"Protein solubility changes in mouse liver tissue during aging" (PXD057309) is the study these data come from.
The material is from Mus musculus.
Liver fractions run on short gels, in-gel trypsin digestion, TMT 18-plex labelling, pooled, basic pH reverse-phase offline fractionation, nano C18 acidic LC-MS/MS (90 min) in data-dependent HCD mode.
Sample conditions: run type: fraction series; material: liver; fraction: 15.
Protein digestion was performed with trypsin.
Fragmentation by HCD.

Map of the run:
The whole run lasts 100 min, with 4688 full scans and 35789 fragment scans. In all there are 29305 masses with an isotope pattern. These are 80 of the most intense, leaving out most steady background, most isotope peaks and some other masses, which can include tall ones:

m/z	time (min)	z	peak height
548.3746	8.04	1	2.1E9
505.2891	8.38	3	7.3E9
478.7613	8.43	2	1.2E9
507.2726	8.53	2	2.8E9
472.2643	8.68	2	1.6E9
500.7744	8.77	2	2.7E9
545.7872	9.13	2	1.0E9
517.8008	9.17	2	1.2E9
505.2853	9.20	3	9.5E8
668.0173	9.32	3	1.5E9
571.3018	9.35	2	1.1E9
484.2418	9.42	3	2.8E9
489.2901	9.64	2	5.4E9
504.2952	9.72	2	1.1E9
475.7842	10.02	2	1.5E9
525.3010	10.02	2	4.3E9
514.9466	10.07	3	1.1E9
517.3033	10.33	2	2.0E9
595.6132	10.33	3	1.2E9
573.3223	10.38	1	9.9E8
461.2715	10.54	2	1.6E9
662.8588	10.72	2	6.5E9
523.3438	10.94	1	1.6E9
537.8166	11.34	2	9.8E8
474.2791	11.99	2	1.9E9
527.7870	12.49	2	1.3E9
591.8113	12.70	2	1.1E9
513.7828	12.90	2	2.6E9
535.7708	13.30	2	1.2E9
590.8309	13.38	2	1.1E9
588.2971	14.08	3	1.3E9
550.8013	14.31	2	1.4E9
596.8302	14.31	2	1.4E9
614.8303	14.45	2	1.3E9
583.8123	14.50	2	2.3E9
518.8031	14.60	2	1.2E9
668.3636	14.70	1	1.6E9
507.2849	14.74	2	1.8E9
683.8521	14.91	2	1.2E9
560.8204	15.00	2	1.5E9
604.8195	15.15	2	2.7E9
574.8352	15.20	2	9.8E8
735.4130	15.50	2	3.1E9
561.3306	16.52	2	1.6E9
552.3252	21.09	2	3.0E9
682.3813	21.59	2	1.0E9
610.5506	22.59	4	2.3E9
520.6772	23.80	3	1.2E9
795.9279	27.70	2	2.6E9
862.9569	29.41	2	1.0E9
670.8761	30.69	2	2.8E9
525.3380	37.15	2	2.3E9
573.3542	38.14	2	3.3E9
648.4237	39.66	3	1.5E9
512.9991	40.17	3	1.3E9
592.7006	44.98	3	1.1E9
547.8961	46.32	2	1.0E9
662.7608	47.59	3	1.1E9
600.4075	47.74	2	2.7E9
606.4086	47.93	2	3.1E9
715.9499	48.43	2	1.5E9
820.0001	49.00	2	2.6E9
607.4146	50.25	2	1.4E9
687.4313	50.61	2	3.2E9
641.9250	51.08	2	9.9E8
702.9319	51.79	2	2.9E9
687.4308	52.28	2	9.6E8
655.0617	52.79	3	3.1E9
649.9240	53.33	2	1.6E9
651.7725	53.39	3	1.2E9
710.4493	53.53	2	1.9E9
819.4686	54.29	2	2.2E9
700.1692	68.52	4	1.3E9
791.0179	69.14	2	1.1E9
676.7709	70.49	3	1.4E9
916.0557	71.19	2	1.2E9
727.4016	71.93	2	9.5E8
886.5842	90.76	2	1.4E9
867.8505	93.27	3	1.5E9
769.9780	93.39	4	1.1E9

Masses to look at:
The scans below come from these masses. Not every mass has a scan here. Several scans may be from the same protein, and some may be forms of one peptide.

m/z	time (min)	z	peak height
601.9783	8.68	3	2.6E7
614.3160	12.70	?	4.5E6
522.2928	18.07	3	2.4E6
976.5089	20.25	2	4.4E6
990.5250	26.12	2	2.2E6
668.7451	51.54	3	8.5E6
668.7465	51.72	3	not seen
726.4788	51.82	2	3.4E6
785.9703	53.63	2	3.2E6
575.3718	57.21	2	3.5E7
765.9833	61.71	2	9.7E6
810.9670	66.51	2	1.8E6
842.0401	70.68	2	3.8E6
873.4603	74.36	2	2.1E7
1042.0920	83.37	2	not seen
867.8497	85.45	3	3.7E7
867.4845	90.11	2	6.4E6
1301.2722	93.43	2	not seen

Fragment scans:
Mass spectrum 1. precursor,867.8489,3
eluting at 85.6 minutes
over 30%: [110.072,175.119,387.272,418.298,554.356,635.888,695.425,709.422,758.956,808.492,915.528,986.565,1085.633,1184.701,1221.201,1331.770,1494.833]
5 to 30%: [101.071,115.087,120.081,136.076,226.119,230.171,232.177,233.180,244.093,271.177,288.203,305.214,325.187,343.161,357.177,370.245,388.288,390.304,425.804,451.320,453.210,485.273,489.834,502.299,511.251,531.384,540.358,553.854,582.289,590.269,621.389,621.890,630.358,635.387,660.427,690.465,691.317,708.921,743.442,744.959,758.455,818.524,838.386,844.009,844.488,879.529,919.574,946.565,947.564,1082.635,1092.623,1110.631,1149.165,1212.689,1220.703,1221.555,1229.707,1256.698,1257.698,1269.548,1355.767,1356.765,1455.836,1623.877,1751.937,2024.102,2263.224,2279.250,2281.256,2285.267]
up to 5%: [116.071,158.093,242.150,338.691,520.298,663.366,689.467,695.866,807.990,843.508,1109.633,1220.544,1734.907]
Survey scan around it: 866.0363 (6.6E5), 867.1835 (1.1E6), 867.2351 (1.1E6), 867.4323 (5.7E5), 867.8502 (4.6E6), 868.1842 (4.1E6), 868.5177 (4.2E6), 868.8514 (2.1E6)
Candidate: (+304.21)-LK(+304.21)QEYFVVAATLQDVIR
Conf.: very high, 99%
Matched peaks: b6(2+) 709.42, y10 1085.63, y9 986.57, y3 387.27, b5(2+) 635.89, b7(2+) 758.96, y1 175.12, b4(2+) 554.36, y8 915.53, b1 418.30, y11 1184.70, y12 1331.77, y13 1494.83, b8(2+) 808.49, y6 743.44, whole tag 305.21, y7 844.49, b9(2+) 844.01, y14 1623.88, y5 630.36, imm F 120.08, a1 390.30, b3(2+) 489.83, y16(2+) 1092.62, y15 1751.94, y4 502.30, b2(2+) 425.80, b10(2+) 879.53, y4-NH3 485.27, y2 288.20, int(LQD) 357.18, imm Y 136.08, imm Q 101.07, y2-NH3 271.18, int(QDV) 343.16, b15-NH3(2+) 1149.17, int(QD) 244.09, y3-NH3 370.25, y15-NH3 1734.91, y1-NH3 158.09, int(LQ) 242.15

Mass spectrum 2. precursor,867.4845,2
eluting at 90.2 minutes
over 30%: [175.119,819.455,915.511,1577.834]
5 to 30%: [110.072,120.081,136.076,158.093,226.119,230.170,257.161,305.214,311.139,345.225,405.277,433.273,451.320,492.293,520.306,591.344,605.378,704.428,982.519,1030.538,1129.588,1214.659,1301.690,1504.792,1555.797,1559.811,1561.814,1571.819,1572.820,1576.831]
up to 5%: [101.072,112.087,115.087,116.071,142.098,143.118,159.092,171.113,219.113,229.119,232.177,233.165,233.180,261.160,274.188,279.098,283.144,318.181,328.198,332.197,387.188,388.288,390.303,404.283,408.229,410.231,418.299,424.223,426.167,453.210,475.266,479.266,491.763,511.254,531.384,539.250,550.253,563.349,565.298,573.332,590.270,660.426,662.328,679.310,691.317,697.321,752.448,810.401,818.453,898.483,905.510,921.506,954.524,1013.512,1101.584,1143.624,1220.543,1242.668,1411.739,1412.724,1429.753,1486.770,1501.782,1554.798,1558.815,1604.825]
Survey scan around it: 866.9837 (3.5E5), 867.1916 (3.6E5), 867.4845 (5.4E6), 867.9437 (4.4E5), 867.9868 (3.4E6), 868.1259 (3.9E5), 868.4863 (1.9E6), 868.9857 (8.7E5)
Candidate: (+304.21)-QSALDYFLFAVR
Conf.: very high, 99%
Matched peaks: y7 915.51, y1 175.12, b5 819.46, imm F 120.08, imm Y 136.08, b6 982.52, y11 1301.69, b1 433.27, whole tag 305.21, b7 1129.59, b3 591.34, y4 492.29, b2 520.31, y10 1214.66, y8 1030.54, int(YF) 311.14, b4 704.43, y3 345.23, y2-NH3 257.16, a1 405.28, y1-NH3 158.09, y5 605.38, y9 1143.62, int(YFL) 424.22, y3-NH3 328.20, int(FL) 261.16, y6 752.45, y2 274.19, y4-NH3 475.27, int(FA) 219.11, int(SALD) 387.19, b8 1242.67, y8-NH3 1013.51, int(LDYF) 539.25, imm R-NH3 112.09, a3 563.35, imm Q 101.07, int(LFA) 332.20, int(FL-CO) 233.17, int(DY) 279.10, int(AV) 171.11, int(DYF) 426.17, int(AV-CO) 143.12, int(YF-CO) 283.14, y7-NH3 898.48, int(LD) 229.12, a6 954.52, int(FAV) 318.18, int(FLFA) 479.27, b3-H2O 573.33, int(FLF) 408.23

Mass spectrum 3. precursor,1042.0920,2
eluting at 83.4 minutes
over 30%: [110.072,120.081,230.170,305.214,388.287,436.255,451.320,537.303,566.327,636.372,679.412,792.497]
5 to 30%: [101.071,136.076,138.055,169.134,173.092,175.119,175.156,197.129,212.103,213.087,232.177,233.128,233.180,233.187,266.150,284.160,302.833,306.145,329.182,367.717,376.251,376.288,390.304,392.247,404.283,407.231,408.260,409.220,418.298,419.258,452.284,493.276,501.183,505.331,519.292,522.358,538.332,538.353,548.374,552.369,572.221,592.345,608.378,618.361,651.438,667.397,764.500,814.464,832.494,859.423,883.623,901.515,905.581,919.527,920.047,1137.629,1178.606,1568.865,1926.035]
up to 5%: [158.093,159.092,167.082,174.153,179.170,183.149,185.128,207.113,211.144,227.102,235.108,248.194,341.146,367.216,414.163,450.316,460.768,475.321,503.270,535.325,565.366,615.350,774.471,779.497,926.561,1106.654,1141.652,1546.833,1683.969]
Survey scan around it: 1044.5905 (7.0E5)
Candidate: (+304.21)-NFIIISNYFESK(+304.21)
Conf.: very high, 99%
Matched peaks: y1 451.32, imm F 120.08, whole tag 305.21, b3 679.41, b4 792.50, b2 566.33, b1 419.26, y2 538.35, imm Y 136.08, a2 538.33, b5 905.58, y7 1178.61, y4 814.46, a4 764.50, y3 667.40, b7 1106.65

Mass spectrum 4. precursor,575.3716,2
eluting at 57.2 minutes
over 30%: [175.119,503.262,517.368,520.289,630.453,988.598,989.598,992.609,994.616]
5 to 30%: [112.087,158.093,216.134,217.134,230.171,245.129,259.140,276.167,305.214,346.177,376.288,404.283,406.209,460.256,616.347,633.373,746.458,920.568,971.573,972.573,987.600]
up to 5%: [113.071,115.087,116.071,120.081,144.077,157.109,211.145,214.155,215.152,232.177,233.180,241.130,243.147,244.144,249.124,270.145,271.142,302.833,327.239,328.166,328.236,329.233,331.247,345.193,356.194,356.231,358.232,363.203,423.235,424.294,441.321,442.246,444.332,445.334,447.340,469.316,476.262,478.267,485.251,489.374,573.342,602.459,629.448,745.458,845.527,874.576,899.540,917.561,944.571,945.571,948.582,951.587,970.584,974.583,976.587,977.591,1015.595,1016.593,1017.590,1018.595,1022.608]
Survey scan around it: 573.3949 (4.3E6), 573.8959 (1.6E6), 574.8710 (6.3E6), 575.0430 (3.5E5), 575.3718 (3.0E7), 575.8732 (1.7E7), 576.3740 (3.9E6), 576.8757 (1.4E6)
Candidate: (+304.21)-VLLPFTR
Conf.: very high, 99%
Matched peaks: y4-NH3 503.26, b3 630.45, y1 175.12, b2 517.37, y4 520.29, b1 404.28, y6 746.46, y2-NH3 259.14, int(PF) 245.13, int(PF-CO) 217.13, a1 376.29, whole tag 305.21, y5 633.37, int(PFT) 346.18, y1-NH3 158.09, y5-NH3 616.35, imm R-NH3 112.09, y3-NH3 406.21, y2 276.17, int(FT) 249.12, a3 602.46, imm F 120.08, int(PFT-H2O) 328.17, y3 423.24, a2 489.37, b5 874.58, int(LP) 211.15, y1-H2O 157.11

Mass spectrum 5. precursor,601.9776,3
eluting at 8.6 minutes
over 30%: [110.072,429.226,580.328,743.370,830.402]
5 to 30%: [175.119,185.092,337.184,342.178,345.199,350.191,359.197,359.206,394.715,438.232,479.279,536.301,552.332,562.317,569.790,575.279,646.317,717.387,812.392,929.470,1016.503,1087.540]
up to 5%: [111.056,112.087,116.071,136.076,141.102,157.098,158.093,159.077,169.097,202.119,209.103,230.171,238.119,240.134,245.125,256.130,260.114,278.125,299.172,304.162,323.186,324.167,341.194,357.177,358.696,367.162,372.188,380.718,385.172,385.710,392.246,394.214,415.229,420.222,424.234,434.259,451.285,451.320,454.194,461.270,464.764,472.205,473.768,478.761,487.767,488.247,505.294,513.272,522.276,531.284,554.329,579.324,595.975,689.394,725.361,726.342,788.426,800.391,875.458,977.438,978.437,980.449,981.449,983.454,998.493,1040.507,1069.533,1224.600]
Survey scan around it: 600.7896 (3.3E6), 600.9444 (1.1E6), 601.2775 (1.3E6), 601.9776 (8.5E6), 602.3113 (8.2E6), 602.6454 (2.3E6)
Candidate: (+304.21)-SSTHASVSPASEPSR
Conf.: very high, 99%
Matched peaks: imm H 110.07, b3 580.33, y7 743.37, y8 830.40, b6-H2O(2+) 429.23, b4(2+) 359.20, y10 1016.50, b5(2+) 394.72, b3-H2O 562.32, b6(2+) 438.23, y11 1087.54, y3-NH3 342.18, y3 359.21, y9 929.47, y1 175.12, b4-H2O(2+) 350.19, a3 552.33, b2 479.28, y6 646.32, y5 575.28, b4 717.39, y8-H2O 812.39, int(SP) 185.09, y10-H2O 998.49, int(HA) 209.10, y11-H2O 1069.53, int(PA) 169.10, b1 392.25, int(PASE) 385.17, y1-NH3 158.09, y4 488.25, int(PA-CO) 141.10, int(SPA) 256.13, y7-NH3 726.34, y7-H2O 725.36, b8-H2O(2+) 522.28, b8(2+) 531.28, b7-H2O(2+) 478.76, int(AS) 159.08, a4 689.39, y3-H2O 341.19, y12 1224.60, y7(2+) 372.19, y2-NH3 245.13, b7(2+) 487.77, int(SP-CO) 157.10, imm R-NH3 112.09, b2-H2O 461.27, int(SPA-H2O) 238.12, b5 788.43, precursor-H2O(3+) 595.98, b6 875.46, b5-H2O(2+) 385.71, a2 451.29

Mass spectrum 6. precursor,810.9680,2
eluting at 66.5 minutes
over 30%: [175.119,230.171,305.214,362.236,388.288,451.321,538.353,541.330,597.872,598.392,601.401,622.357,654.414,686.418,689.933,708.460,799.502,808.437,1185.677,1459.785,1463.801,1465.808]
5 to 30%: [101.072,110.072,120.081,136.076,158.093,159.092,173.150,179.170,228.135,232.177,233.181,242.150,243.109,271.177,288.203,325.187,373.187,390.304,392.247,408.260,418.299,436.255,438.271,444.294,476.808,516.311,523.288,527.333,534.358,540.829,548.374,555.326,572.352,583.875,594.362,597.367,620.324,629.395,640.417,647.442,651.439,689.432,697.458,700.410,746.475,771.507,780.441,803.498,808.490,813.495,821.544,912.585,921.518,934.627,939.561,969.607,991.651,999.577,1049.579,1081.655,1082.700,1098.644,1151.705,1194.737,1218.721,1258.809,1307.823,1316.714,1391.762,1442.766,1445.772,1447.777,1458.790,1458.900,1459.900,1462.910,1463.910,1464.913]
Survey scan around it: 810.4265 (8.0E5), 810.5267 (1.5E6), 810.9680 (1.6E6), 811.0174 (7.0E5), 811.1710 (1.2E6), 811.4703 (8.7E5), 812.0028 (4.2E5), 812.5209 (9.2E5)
Candidate: (+304.21)-MSVWLQQGVLR
Conf.: very high, 99%
Matched peaks: whole tag 305.21, y1 175.12, b4 808.44, b3 622.36, y10 1185.68, b2 523.29, y8 999.58, b1 436.26, b5 921.52, y7 813.50, imm W 159.09, imm Q 101.07, a1 408.26, y9 1098.64, y1-NH3 158.09, y4 444.29, y6 700.41, y2-NH3 271.18, y5 572.35, a3 594.36, a4 780.44, y2 288.20, y5-NH3 555.33, b6 1049.58
Another precursor seems to contribute: (+304.21)-GPGIGLLGISK(+304.21) [z=2] - y1 451.32, b3 516.31, y2 538.35, b4 629.40, y3 651.44, b5 686.42, y4 708.46, b6 799.50, y5 821.54, b7 912.59, y6 934.63, b8 969.61, y7 991.65, y10 1258.81

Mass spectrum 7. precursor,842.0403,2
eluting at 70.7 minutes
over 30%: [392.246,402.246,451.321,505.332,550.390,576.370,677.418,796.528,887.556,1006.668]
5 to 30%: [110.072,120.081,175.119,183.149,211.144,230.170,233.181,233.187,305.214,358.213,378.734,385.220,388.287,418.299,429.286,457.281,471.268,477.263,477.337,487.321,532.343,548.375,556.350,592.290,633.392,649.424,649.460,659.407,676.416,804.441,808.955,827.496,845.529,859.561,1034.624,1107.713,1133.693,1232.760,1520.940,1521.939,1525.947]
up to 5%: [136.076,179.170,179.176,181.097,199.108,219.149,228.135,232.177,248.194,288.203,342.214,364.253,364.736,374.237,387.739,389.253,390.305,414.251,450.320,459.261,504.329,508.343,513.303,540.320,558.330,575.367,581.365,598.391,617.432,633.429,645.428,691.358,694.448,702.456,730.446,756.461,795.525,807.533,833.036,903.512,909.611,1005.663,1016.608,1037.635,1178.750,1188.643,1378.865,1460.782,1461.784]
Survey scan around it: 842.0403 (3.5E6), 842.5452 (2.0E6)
Candidate: (+304.21)-SLATPIFVVK(+304.21)
Conf.: very high, 99%
Matched peaks: b4 677.42, b3 576.37, y1 451.32, y6 1006.67, y2 550.39, b1 392.25, b2 505.33, b6 887.56, y4 796.53, y3 649.46, b7 1034.62, whole tag 305.21, int(PIFV) 457.28, int(PIF) 358.21, b4-H2O 659.41, b8 1133.69, int(PI) 211.14, a4 649.42, a3 548.38, a2 477.34, imm F 120.08, int(PI-CO) 183.15, y7 1107.71, b9 1232.76, a6 859.56, b2-H2O 487.32, int(PIFVV) 556.35, y8 1178.75, precursor-H2O(2+) 833.04, a1 364.25, int(TP) 199.11, int(TPIF) 459.26, y5 909.61, int(TP-H2O) 181.10, b5-H2O 756.46, b7-H2O 1016.61, y8-NH3(2+) 581.37

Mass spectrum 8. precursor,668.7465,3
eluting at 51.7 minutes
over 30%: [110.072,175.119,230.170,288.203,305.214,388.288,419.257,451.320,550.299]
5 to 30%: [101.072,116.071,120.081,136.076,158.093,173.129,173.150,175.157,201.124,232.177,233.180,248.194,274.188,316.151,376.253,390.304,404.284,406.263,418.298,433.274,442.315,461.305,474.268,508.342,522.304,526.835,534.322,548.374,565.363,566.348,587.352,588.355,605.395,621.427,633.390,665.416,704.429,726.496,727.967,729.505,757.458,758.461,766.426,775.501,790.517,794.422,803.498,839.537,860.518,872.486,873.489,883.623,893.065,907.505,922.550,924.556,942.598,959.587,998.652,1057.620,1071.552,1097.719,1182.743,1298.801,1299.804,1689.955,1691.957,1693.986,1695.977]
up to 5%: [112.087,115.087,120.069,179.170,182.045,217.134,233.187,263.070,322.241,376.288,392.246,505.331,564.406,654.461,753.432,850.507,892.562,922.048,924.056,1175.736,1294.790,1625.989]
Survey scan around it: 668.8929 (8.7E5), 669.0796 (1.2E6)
Candidate: (+304.21)-NMPFLK(+304.21)VDK(+304.21)
Conf.: very high, 99%
Matched peaks: y1 451.32, whole tag 305.21, b1 419.26, b2 550.30, imm F 120.08, y3 665.42, a2 522.30, y2 566.35, b4 794.42, b5 907.51, y7(2+) 727.97, y4 1097.72, int(PFLK(+304.21)) 790.52, a4 766.43

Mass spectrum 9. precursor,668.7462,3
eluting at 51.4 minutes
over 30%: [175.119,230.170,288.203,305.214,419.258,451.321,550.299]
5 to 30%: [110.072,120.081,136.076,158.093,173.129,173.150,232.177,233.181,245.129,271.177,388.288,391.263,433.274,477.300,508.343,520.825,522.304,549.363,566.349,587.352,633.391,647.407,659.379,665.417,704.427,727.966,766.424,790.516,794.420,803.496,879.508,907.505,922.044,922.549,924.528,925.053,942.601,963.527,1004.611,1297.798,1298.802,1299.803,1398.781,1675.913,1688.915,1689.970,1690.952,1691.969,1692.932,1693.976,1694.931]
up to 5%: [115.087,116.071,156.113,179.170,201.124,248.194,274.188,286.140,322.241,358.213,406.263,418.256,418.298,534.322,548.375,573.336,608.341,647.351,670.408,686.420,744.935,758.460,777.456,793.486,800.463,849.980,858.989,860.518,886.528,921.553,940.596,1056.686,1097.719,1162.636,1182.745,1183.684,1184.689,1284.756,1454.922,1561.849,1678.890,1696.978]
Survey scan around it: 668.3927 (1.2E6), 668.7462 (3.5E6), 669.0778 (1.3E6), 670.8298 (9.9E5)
The same precursor as scan 8 and at about the same time. Shared peaks include that scan's b2, b4, b5, y1, y2, y3, y4 and y7(2+).
Candidate: (+304.21)-NMPFLK(+304.21)VDK(+304.21)
Conf.: very high, 99%
Matched peaks: b1 419.26, y1 451.32, whole tag 305.21, b2 550.30, y3 665.42, y2 566.35, a2 522.30, b4 794.42, y7(2+) 727.97, int(PFLK(+304.21)) 790.52, imm F 120.08, b5 907.51, a4 766.42, a1 391.26, int(PFLK(+304.21)VD) 1004.61, a5 879.51, y3-H2O 647.41, y4(2+) 549.36, int(PFL) 358.21, b6(2+) 670.41, y7 1454.92, b8(2+) 777.46, y4 1097.72, y8(2+) 793.49, b3 647.35

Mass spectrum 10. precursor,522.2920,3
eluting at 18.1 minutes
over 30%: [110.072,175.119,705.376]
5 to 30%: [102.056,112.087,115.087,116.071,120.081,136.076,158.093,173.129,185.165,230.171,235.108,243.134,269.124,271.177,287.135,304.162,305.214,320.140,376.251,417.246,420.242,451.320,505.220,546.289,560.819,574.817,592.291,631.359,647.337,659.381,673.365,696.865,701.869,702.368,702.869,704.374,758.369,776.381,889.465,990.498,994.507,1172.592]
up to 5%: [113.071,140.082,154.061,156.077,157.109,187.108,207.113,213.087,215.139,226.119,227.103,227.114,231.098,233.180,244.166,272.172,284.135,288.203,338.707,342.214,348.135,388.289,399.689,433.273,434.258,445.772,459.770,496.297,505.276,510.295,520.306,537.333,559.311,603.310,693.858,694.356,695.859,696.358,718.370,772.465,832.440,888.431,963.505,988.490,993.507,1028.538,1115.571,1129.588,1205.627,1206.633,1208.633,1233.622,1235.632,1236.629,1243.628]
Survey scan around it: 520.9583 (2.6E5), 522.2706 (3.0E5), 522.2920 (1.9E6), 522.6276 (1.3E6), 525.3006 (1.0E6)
Candidate: (+304.21)-AGSRLETEIER
Conf.: very high, 99%
Matched peaks: y1 175.12, b8(2+) 574.82, y5 647.34, y1-NH3 158.09, y3 417.25, y7 889.47, y6 776.38, imm R-NH3 112.09, imm E 102.06, whole tag 305.21, b4-NH3 659.38, y10-NH3 1172.59, y2 304.16, y2-NH3 287.14, y6-H2O 758.37, y4 546.29, b1 376.25, b9(2+) 631.36, y9-NH3 1115.57, b7(2+) 510.30, b2 433.27, b3 520.31, b4(2+) 338.71, y1-H2O 157.11, b6(2+) 459.77, y8-NH3 1028.54, b5-NH3 772.47

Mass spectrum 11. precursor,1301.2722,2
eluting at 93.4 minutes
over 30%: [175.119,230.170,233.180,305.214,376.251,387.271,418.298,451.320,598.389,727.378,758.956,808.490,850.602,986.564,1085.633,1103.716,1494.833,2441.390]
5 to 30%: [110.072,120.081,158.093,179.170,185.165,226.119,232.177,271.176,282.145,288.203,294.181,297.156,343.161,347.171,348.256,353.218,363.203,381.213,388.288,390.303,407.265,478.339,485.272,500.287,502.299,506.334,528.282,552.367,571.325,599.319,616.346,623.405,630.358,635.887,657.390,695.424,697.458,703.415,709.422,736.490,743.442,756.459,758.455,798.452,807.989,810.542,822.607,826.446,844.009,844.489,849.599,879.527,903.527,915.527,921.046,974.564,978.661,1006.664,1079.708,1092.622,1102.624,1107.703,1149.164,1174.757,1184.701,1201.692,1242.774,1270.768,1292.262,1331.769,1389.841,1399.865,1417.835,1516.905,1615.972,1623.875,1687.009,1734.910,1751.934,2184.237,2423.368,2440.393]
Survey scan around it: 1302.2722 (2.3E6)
The same neutral mass as scan 1, in a different charge state, but 8 min later. Shared peaks include that scan's y9, y10, y11, y12, y13, y14, y15 and y16(2+).
Candidate: (+304.21)-LK(+304.21)QEYFVVAATLQDVIR
Conf.: very high, 99%
Matched peaks: y3 387.27, y1 175.12, whole tag 305.21, b1 418.30, y9 986.56, b8(2+) 808.49, y10 1085.63, y13 1494.83, b2 850.60, b9(2+) 844.01, a1 390.30, y12 1331.77, b4 1107.70, y11 1184.70, y8 915.53, y15 1751.93, y7 844.49, b3 978.66, y14 1623.88, y4 502.30, b6 1417.84, b11-H2O(2+) 921.05, b7 1516.91, b5 1270.77, y6 743.44, y16(2+) 1092.62, y5 630.36, b8 1615.97, b10(2+) 879.53, y2 288.20, precursor-H2O(2+) 1292.26, a2 822.61, y16 2184.24, y2-NH3 271.18, y4-NH3 485.27, y1-NH3 158.09, a5 1242.77, b15-NH3(2+) 1149.16, imm F 120.08, y15-NH3 1734.91, a4 1079.71, b9 1687.01, a6 1389.84, int(QDV) 343.16
Another precursor seems to contribute: (+304.21)-APPSVFAQVPQAPPVLVFK(+304.21) [z=2] - y1 451.32, y2 598.39, b4 657.39, y3 697.46, b5 756.46, y4 810.54, b6 903.53, b7 974.56, y6 1006.66, b8 1102.62, y7 1103.72, y8 1174.76, b9 1201.69, y10 1399.87

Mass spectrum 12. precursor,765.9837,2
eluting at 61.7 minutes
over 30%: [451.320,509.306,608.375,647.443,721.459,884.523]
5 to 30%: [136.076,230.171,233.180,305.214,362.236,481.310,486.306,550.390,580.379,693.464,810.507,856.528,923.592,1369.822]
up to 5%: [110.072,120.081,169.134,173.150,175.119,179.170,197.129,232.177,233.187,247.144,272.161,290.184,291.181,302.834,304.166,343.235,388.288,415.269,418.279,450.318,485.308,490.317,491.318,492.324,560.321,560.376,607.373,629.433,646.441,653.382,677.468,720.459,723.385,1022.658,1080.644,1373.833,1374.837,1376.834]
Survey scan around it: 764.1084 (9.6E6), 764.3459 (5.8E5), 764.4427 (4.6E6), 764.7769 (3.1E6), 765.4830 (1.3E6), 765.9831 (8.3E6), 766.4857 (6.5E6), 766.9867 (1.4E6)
Candidate: (+304.21)-GFVLYPVK(+304.21)
Conf.: very high, 99%
Matched peaks: y3 647.44, b4 721.46, b3 608.38, b2 509.31, y1 451.32, b5 884.52, y4 810.51, a3 580.38, b1 362.24, a2 481.31, a5 856.53, whole tag 305.21, a4 693.46, y5 923.59, y2 550.39, imm Y 136.08, b7 1080.64, imm F 120.08, int(PV-CO) 169.13, y6 1022.66, y3-H2O 629.43, int(FV) 247.14, int(PV) 197.13

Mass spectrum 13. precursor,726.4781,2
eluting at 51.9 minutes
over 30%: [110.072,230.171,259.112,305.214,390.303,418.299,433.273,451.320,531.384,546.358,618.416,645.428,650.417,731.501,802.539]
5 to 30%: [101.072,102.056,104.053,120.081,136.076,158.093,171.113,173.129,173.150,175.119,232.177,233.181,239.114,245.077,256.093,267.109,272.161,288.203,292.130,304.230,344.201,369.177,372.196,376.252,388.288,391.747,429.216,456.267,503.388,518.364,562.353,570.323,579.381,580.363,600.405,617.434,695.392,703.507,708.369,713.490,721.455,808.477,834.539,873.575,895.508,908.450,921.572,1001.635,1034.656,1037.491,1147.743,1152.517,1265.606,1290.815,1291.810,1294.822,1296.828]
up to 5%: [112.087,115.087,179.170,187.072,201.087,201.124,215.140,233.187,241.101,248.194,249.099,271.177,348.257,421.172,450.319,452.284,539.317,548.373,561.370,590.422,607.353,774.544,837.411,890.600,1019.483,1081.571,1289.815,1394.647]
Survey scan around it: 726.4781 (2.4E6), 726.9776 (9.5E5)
Candidate: (+304.21)-LISLAAQK(+304.21)
Conf.: very high, 99%
Matched peaks: b1 418.30, y1 451.32, whole tag 305.21, b2 531.38, b3 618.42, b5 802.54, y3 650.42, a1 390.30, b4 731.50, y4 721.46, y6 921.57, b6 873.58, y2 579.38, y2-NH3 562.35, y7 1034.66, y5 834.54, a4 703.51, b3-H2O 600.41, b4-H2O 713.49, b7 1001.64, a2 503.39, int(SLA) 272.16, imm Q 101.07, y2-H2O 561.37, a3 590.42, a5 774.54, y6-H2O(2+) 452.28

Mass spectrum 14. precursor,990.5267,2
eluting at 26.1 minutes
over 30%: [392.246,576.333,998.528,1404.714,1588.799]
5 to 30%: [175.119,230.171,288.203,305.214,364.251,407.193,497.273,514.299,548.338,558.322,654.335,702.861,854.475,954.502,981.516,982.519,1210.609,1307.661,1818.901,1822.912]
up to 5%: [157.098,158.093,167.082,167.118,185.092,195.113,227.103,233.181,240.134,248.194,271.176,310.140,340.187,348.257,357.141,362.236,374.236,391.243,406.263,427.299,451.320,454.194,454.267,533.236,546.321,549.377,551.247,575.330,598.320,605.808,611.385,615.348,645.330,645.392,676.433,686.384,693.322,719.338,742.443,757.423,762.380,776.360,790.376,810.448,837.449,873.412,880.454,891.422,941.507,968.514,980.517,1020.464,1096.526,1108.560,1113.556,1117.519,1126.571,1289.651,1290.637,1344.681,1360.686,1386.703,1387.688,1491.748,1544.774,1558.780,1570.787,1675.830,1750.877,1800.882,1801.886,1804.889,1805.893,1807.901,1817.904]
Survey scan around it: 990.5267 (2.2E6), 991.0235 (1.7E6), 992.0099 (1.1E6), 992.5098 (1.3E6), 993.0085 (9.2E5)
Candidate: (+304.21)-SPSPPPDGSPAATPEIR
Conf.: very high, 99%
Matched peaks: y10 998.53, b1 392.25, y14 1404.71, y16 1588.80, b3 576.33, y13(2+) 654.34, y2 288.20, y13 1307.66, y12 1210.61, y8 854.48, a1 364.25, y1 175.12, y14(2+) 702.86, y4 514.30, a3 548.34, whole tag 305.21, y4-NH3 497.27, int(PPPD) 407.19, b3-H2O 558.32, b7 982.52, precursor-H2O(2+) 981.52, y11 1113.56, y15 1491.75, y5 615.35, y10-H2O 980.52, int(PE) 227.10, int(PPDGS) 454.19, y6 686.38, y12(2+) 605.81, y14-NH3 1387.69, y9 941.51, y16-H2O 1570.79, y14-H2O 1386.70, y2-NH3 271.18, int(PPD) 310.14, int(PPPDGS) 551.25, int(PS) 185.09, int(PEI) 340.19, int(PP) 195.11, b9 1126.57, y13-H2O 1289.65, y8-NH3 837.45, int(PDGS) 357.14, int(PS-H2O) 167.08, y7 757.42, int(PAA) 240.13, y11-NH3 1096.53, y13-NH3 1290.64, int(PP-CO) 167.12, b9-H2O 1108.56, y13-H2O(2+) 645.33, y1-NH3 158.09, int(PS-CO) 157.10, y5-NH3 598.32

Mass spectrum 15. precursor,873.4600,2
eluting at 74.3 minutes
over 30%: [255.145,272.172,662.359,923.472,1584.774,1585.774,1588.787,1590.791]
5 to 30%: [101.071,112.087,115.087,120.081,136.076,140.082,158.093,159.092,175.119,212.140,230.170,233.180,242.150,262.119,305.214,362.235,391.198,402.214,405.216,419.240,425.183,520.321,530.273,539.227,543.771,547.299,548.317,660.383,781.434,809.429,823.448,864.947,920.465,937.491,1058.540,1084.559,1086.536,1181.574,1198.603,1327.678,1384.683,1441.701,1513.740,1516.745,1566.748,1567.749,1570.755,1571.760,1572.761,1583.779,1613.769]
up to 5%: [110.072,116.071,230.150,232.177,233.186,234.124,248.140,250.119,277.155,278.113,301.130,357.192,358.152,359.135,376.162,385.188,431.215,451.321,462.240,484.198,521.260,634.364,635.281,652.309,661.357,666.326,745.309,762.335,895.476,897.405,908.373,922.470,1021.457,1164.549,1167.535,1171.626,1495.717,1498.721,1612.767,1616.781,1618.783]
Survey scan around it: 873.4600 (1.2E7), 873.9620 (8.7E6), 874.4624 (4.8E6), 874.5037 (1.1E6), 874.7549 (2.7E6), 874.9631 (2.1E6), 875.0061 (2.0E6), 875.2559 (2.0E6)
Candidate: (+304.21)-GWNFNYLQFPR
Conf.: very high, 99%
Matched peaks: b5 923.47, y2-NH3 255.15, b3 662.36, y2 272.17, imm Y 136.08, b1 362.24, b6 1086.54, y1 175.12, y8 1084.56, y9 1198.60, imm F 120.08, y6 823.45, y3 419.24, y3-NH3 402.21, y7 937.49, b4 809.43, y5 660.38, y4 547.30, int(NF) 262.12, a2 520.32, b2 548.32, y10 1384.68, imm W 159.09, y7-NH3 920.47, y9-NH3 1181.57, whole tag 305.21, a6 1058.54, int(YLQ) 405.22, int(NYL) 391.20, imm R-NH3 112.09, precursor-NH3(2+) 864.95, imm Q 101.07, int(LQ) 242.15, int(NFNY) 539.23, y1-NH3 158.09, b8 1327.68, y4-NH3 530.27, int(FNY) 425.18, a4 781.43, int(NY) 278.11, int(NY-CO) 250.12, int(NFN) 376.16, int(WN) 301.13, a5 895.48, int(NF-CO) 234.12, a3 634.36, int(YL) 277.16

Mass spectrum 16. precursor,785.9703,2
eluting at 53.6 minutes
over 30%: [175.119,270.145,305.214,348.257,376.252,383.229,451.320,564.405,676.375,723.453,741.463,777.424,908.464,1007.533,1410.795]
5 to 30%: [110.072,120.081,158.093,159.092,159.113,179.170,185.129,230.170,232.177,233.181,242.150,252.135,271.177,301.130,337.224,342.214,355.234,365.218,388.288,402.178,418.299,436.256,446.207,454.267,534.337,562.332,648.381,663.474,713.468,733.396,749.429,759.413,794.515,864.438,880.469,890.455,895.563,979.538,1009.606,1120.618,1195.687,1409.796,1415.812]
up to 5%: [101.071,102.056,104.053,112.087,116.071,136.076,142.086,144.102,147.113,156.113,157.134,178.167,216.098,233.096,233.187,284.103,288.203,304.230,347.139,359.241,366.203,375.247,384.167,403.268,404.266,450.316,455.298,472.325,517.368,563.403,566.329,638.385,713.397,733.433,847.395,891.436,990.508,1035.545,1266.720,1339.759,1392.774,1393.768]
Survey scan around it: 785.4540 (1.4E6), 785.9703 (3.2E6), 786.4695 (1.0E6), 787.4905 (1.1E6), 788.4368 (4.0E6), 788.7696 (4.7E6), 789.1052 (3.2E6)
Candidate: (+304.21)-AWNTMVLK(+304.21)
Conf.: very high, 99%
Matched peaks: b1 376.25, y1 451.32, b5 908.46, y2 564.41, b4 777.42, b6 1007.53, whole tag 305.21, b3 676.38, a1 348.26, y3 663.47, b2 562.33, b7 1120.62, y5 895.56, y4 794.52, a5 880.47, y6 1009.61, a2 534.34, b5-H2O 890.46, b4-H2O 759.41, a4 749.43, y7 1195.69, a6 979.54, int(WNT) 402.18, a3 648.38, imm W 159.09, int(WN) 301.13, int(NTMV) 446.21, int(WNT-H2O) 384.17, int(NTM) 347.14, b6-NH3 990.51, int(TM) 233.10, int(NT) 216.10, b5-NH3 891.44, imm M 104.05

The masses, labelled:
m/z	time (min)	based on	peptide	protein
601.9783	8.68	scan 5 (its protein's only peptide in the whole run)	(+304.21)-SSTHASVSPASEPSR	Zc3hav1 (rests on one peptide)
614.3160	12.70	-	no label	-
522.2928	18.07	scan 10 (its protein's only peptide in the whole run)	(+304.21)-AGSRLETEIER	Ttc7b (rests on one peptide)
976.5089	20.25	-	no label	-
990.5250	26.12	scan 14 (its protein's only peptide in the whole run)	(+304.21)-SPSPPPDGSPAATPEIR	Bin1 (rests on one peptide)
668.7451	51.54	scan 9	(+304.21)-NMPFLK(+304.21)VDK(+304.21)	Sgpl1
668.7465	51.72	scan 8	(+304.21)-NMPFLK(+304.21)VDK(+304.21)	Sgpl1
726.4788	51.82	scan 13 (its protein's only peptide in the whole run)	(+304.21)-LISLAAQK(+304.21)	Taf10 (rests on one peptide)
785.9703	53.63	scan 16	(+304.21)-AWNTMVLK(+304.21)	Pygl
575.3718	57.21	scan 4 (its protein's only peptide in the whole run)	(+304.21)-VLLPFTR	Nup210 (rests on one peptide)
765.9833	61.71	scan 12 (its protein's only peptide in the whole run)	(+304.21)-GFVLYPVK(+304.21)	Polr2g (rests on one peptide)
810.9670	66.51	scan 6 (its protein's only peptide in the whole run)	(+304.21)-MSVWLQQGVLR	Anapc2 (rests on one peptide)
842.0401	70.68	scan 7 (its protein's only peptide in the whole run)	(+304.21)-SLATPIFVVK(+304.21)	Vill (rests on one peptide)
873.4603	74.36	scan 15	(+304.21)-GWNFNYLQFPR	Sgpl1
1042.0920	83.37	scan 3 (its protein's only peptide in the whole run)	(+304.21)-NFIIISNYFESK(+304.21)	Ifi204 (or a close relative) (rests on one peptide)
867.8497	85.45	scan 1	(+304.21)-LK(+304.21)QEYFVVAATLQDVIR	Pygl
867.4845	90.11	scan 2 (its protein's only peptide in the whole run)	(+304.21)-QSALDYFLFAVR	Ogfr (rests on one peptide)
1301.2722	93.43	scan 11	(+304.21)-LK(+304.21)QEYFVVAATLQDVIR	Pygl

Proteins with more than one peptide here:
- Scans 1, 11 and 16: 2 peptides of Glycogen phosphorylase, liver form (Pygl, Q9ET01). These scans cover residues 294-310 and 797-804 of its 850 residues.
- Scans 8, 9 and 15: 2 peptides of Sphingosine-1-phosphate lyase 1 (Sgpl1, Q8R0X7). These scans cover residues 102-110 and 471-481 of its 568 residues.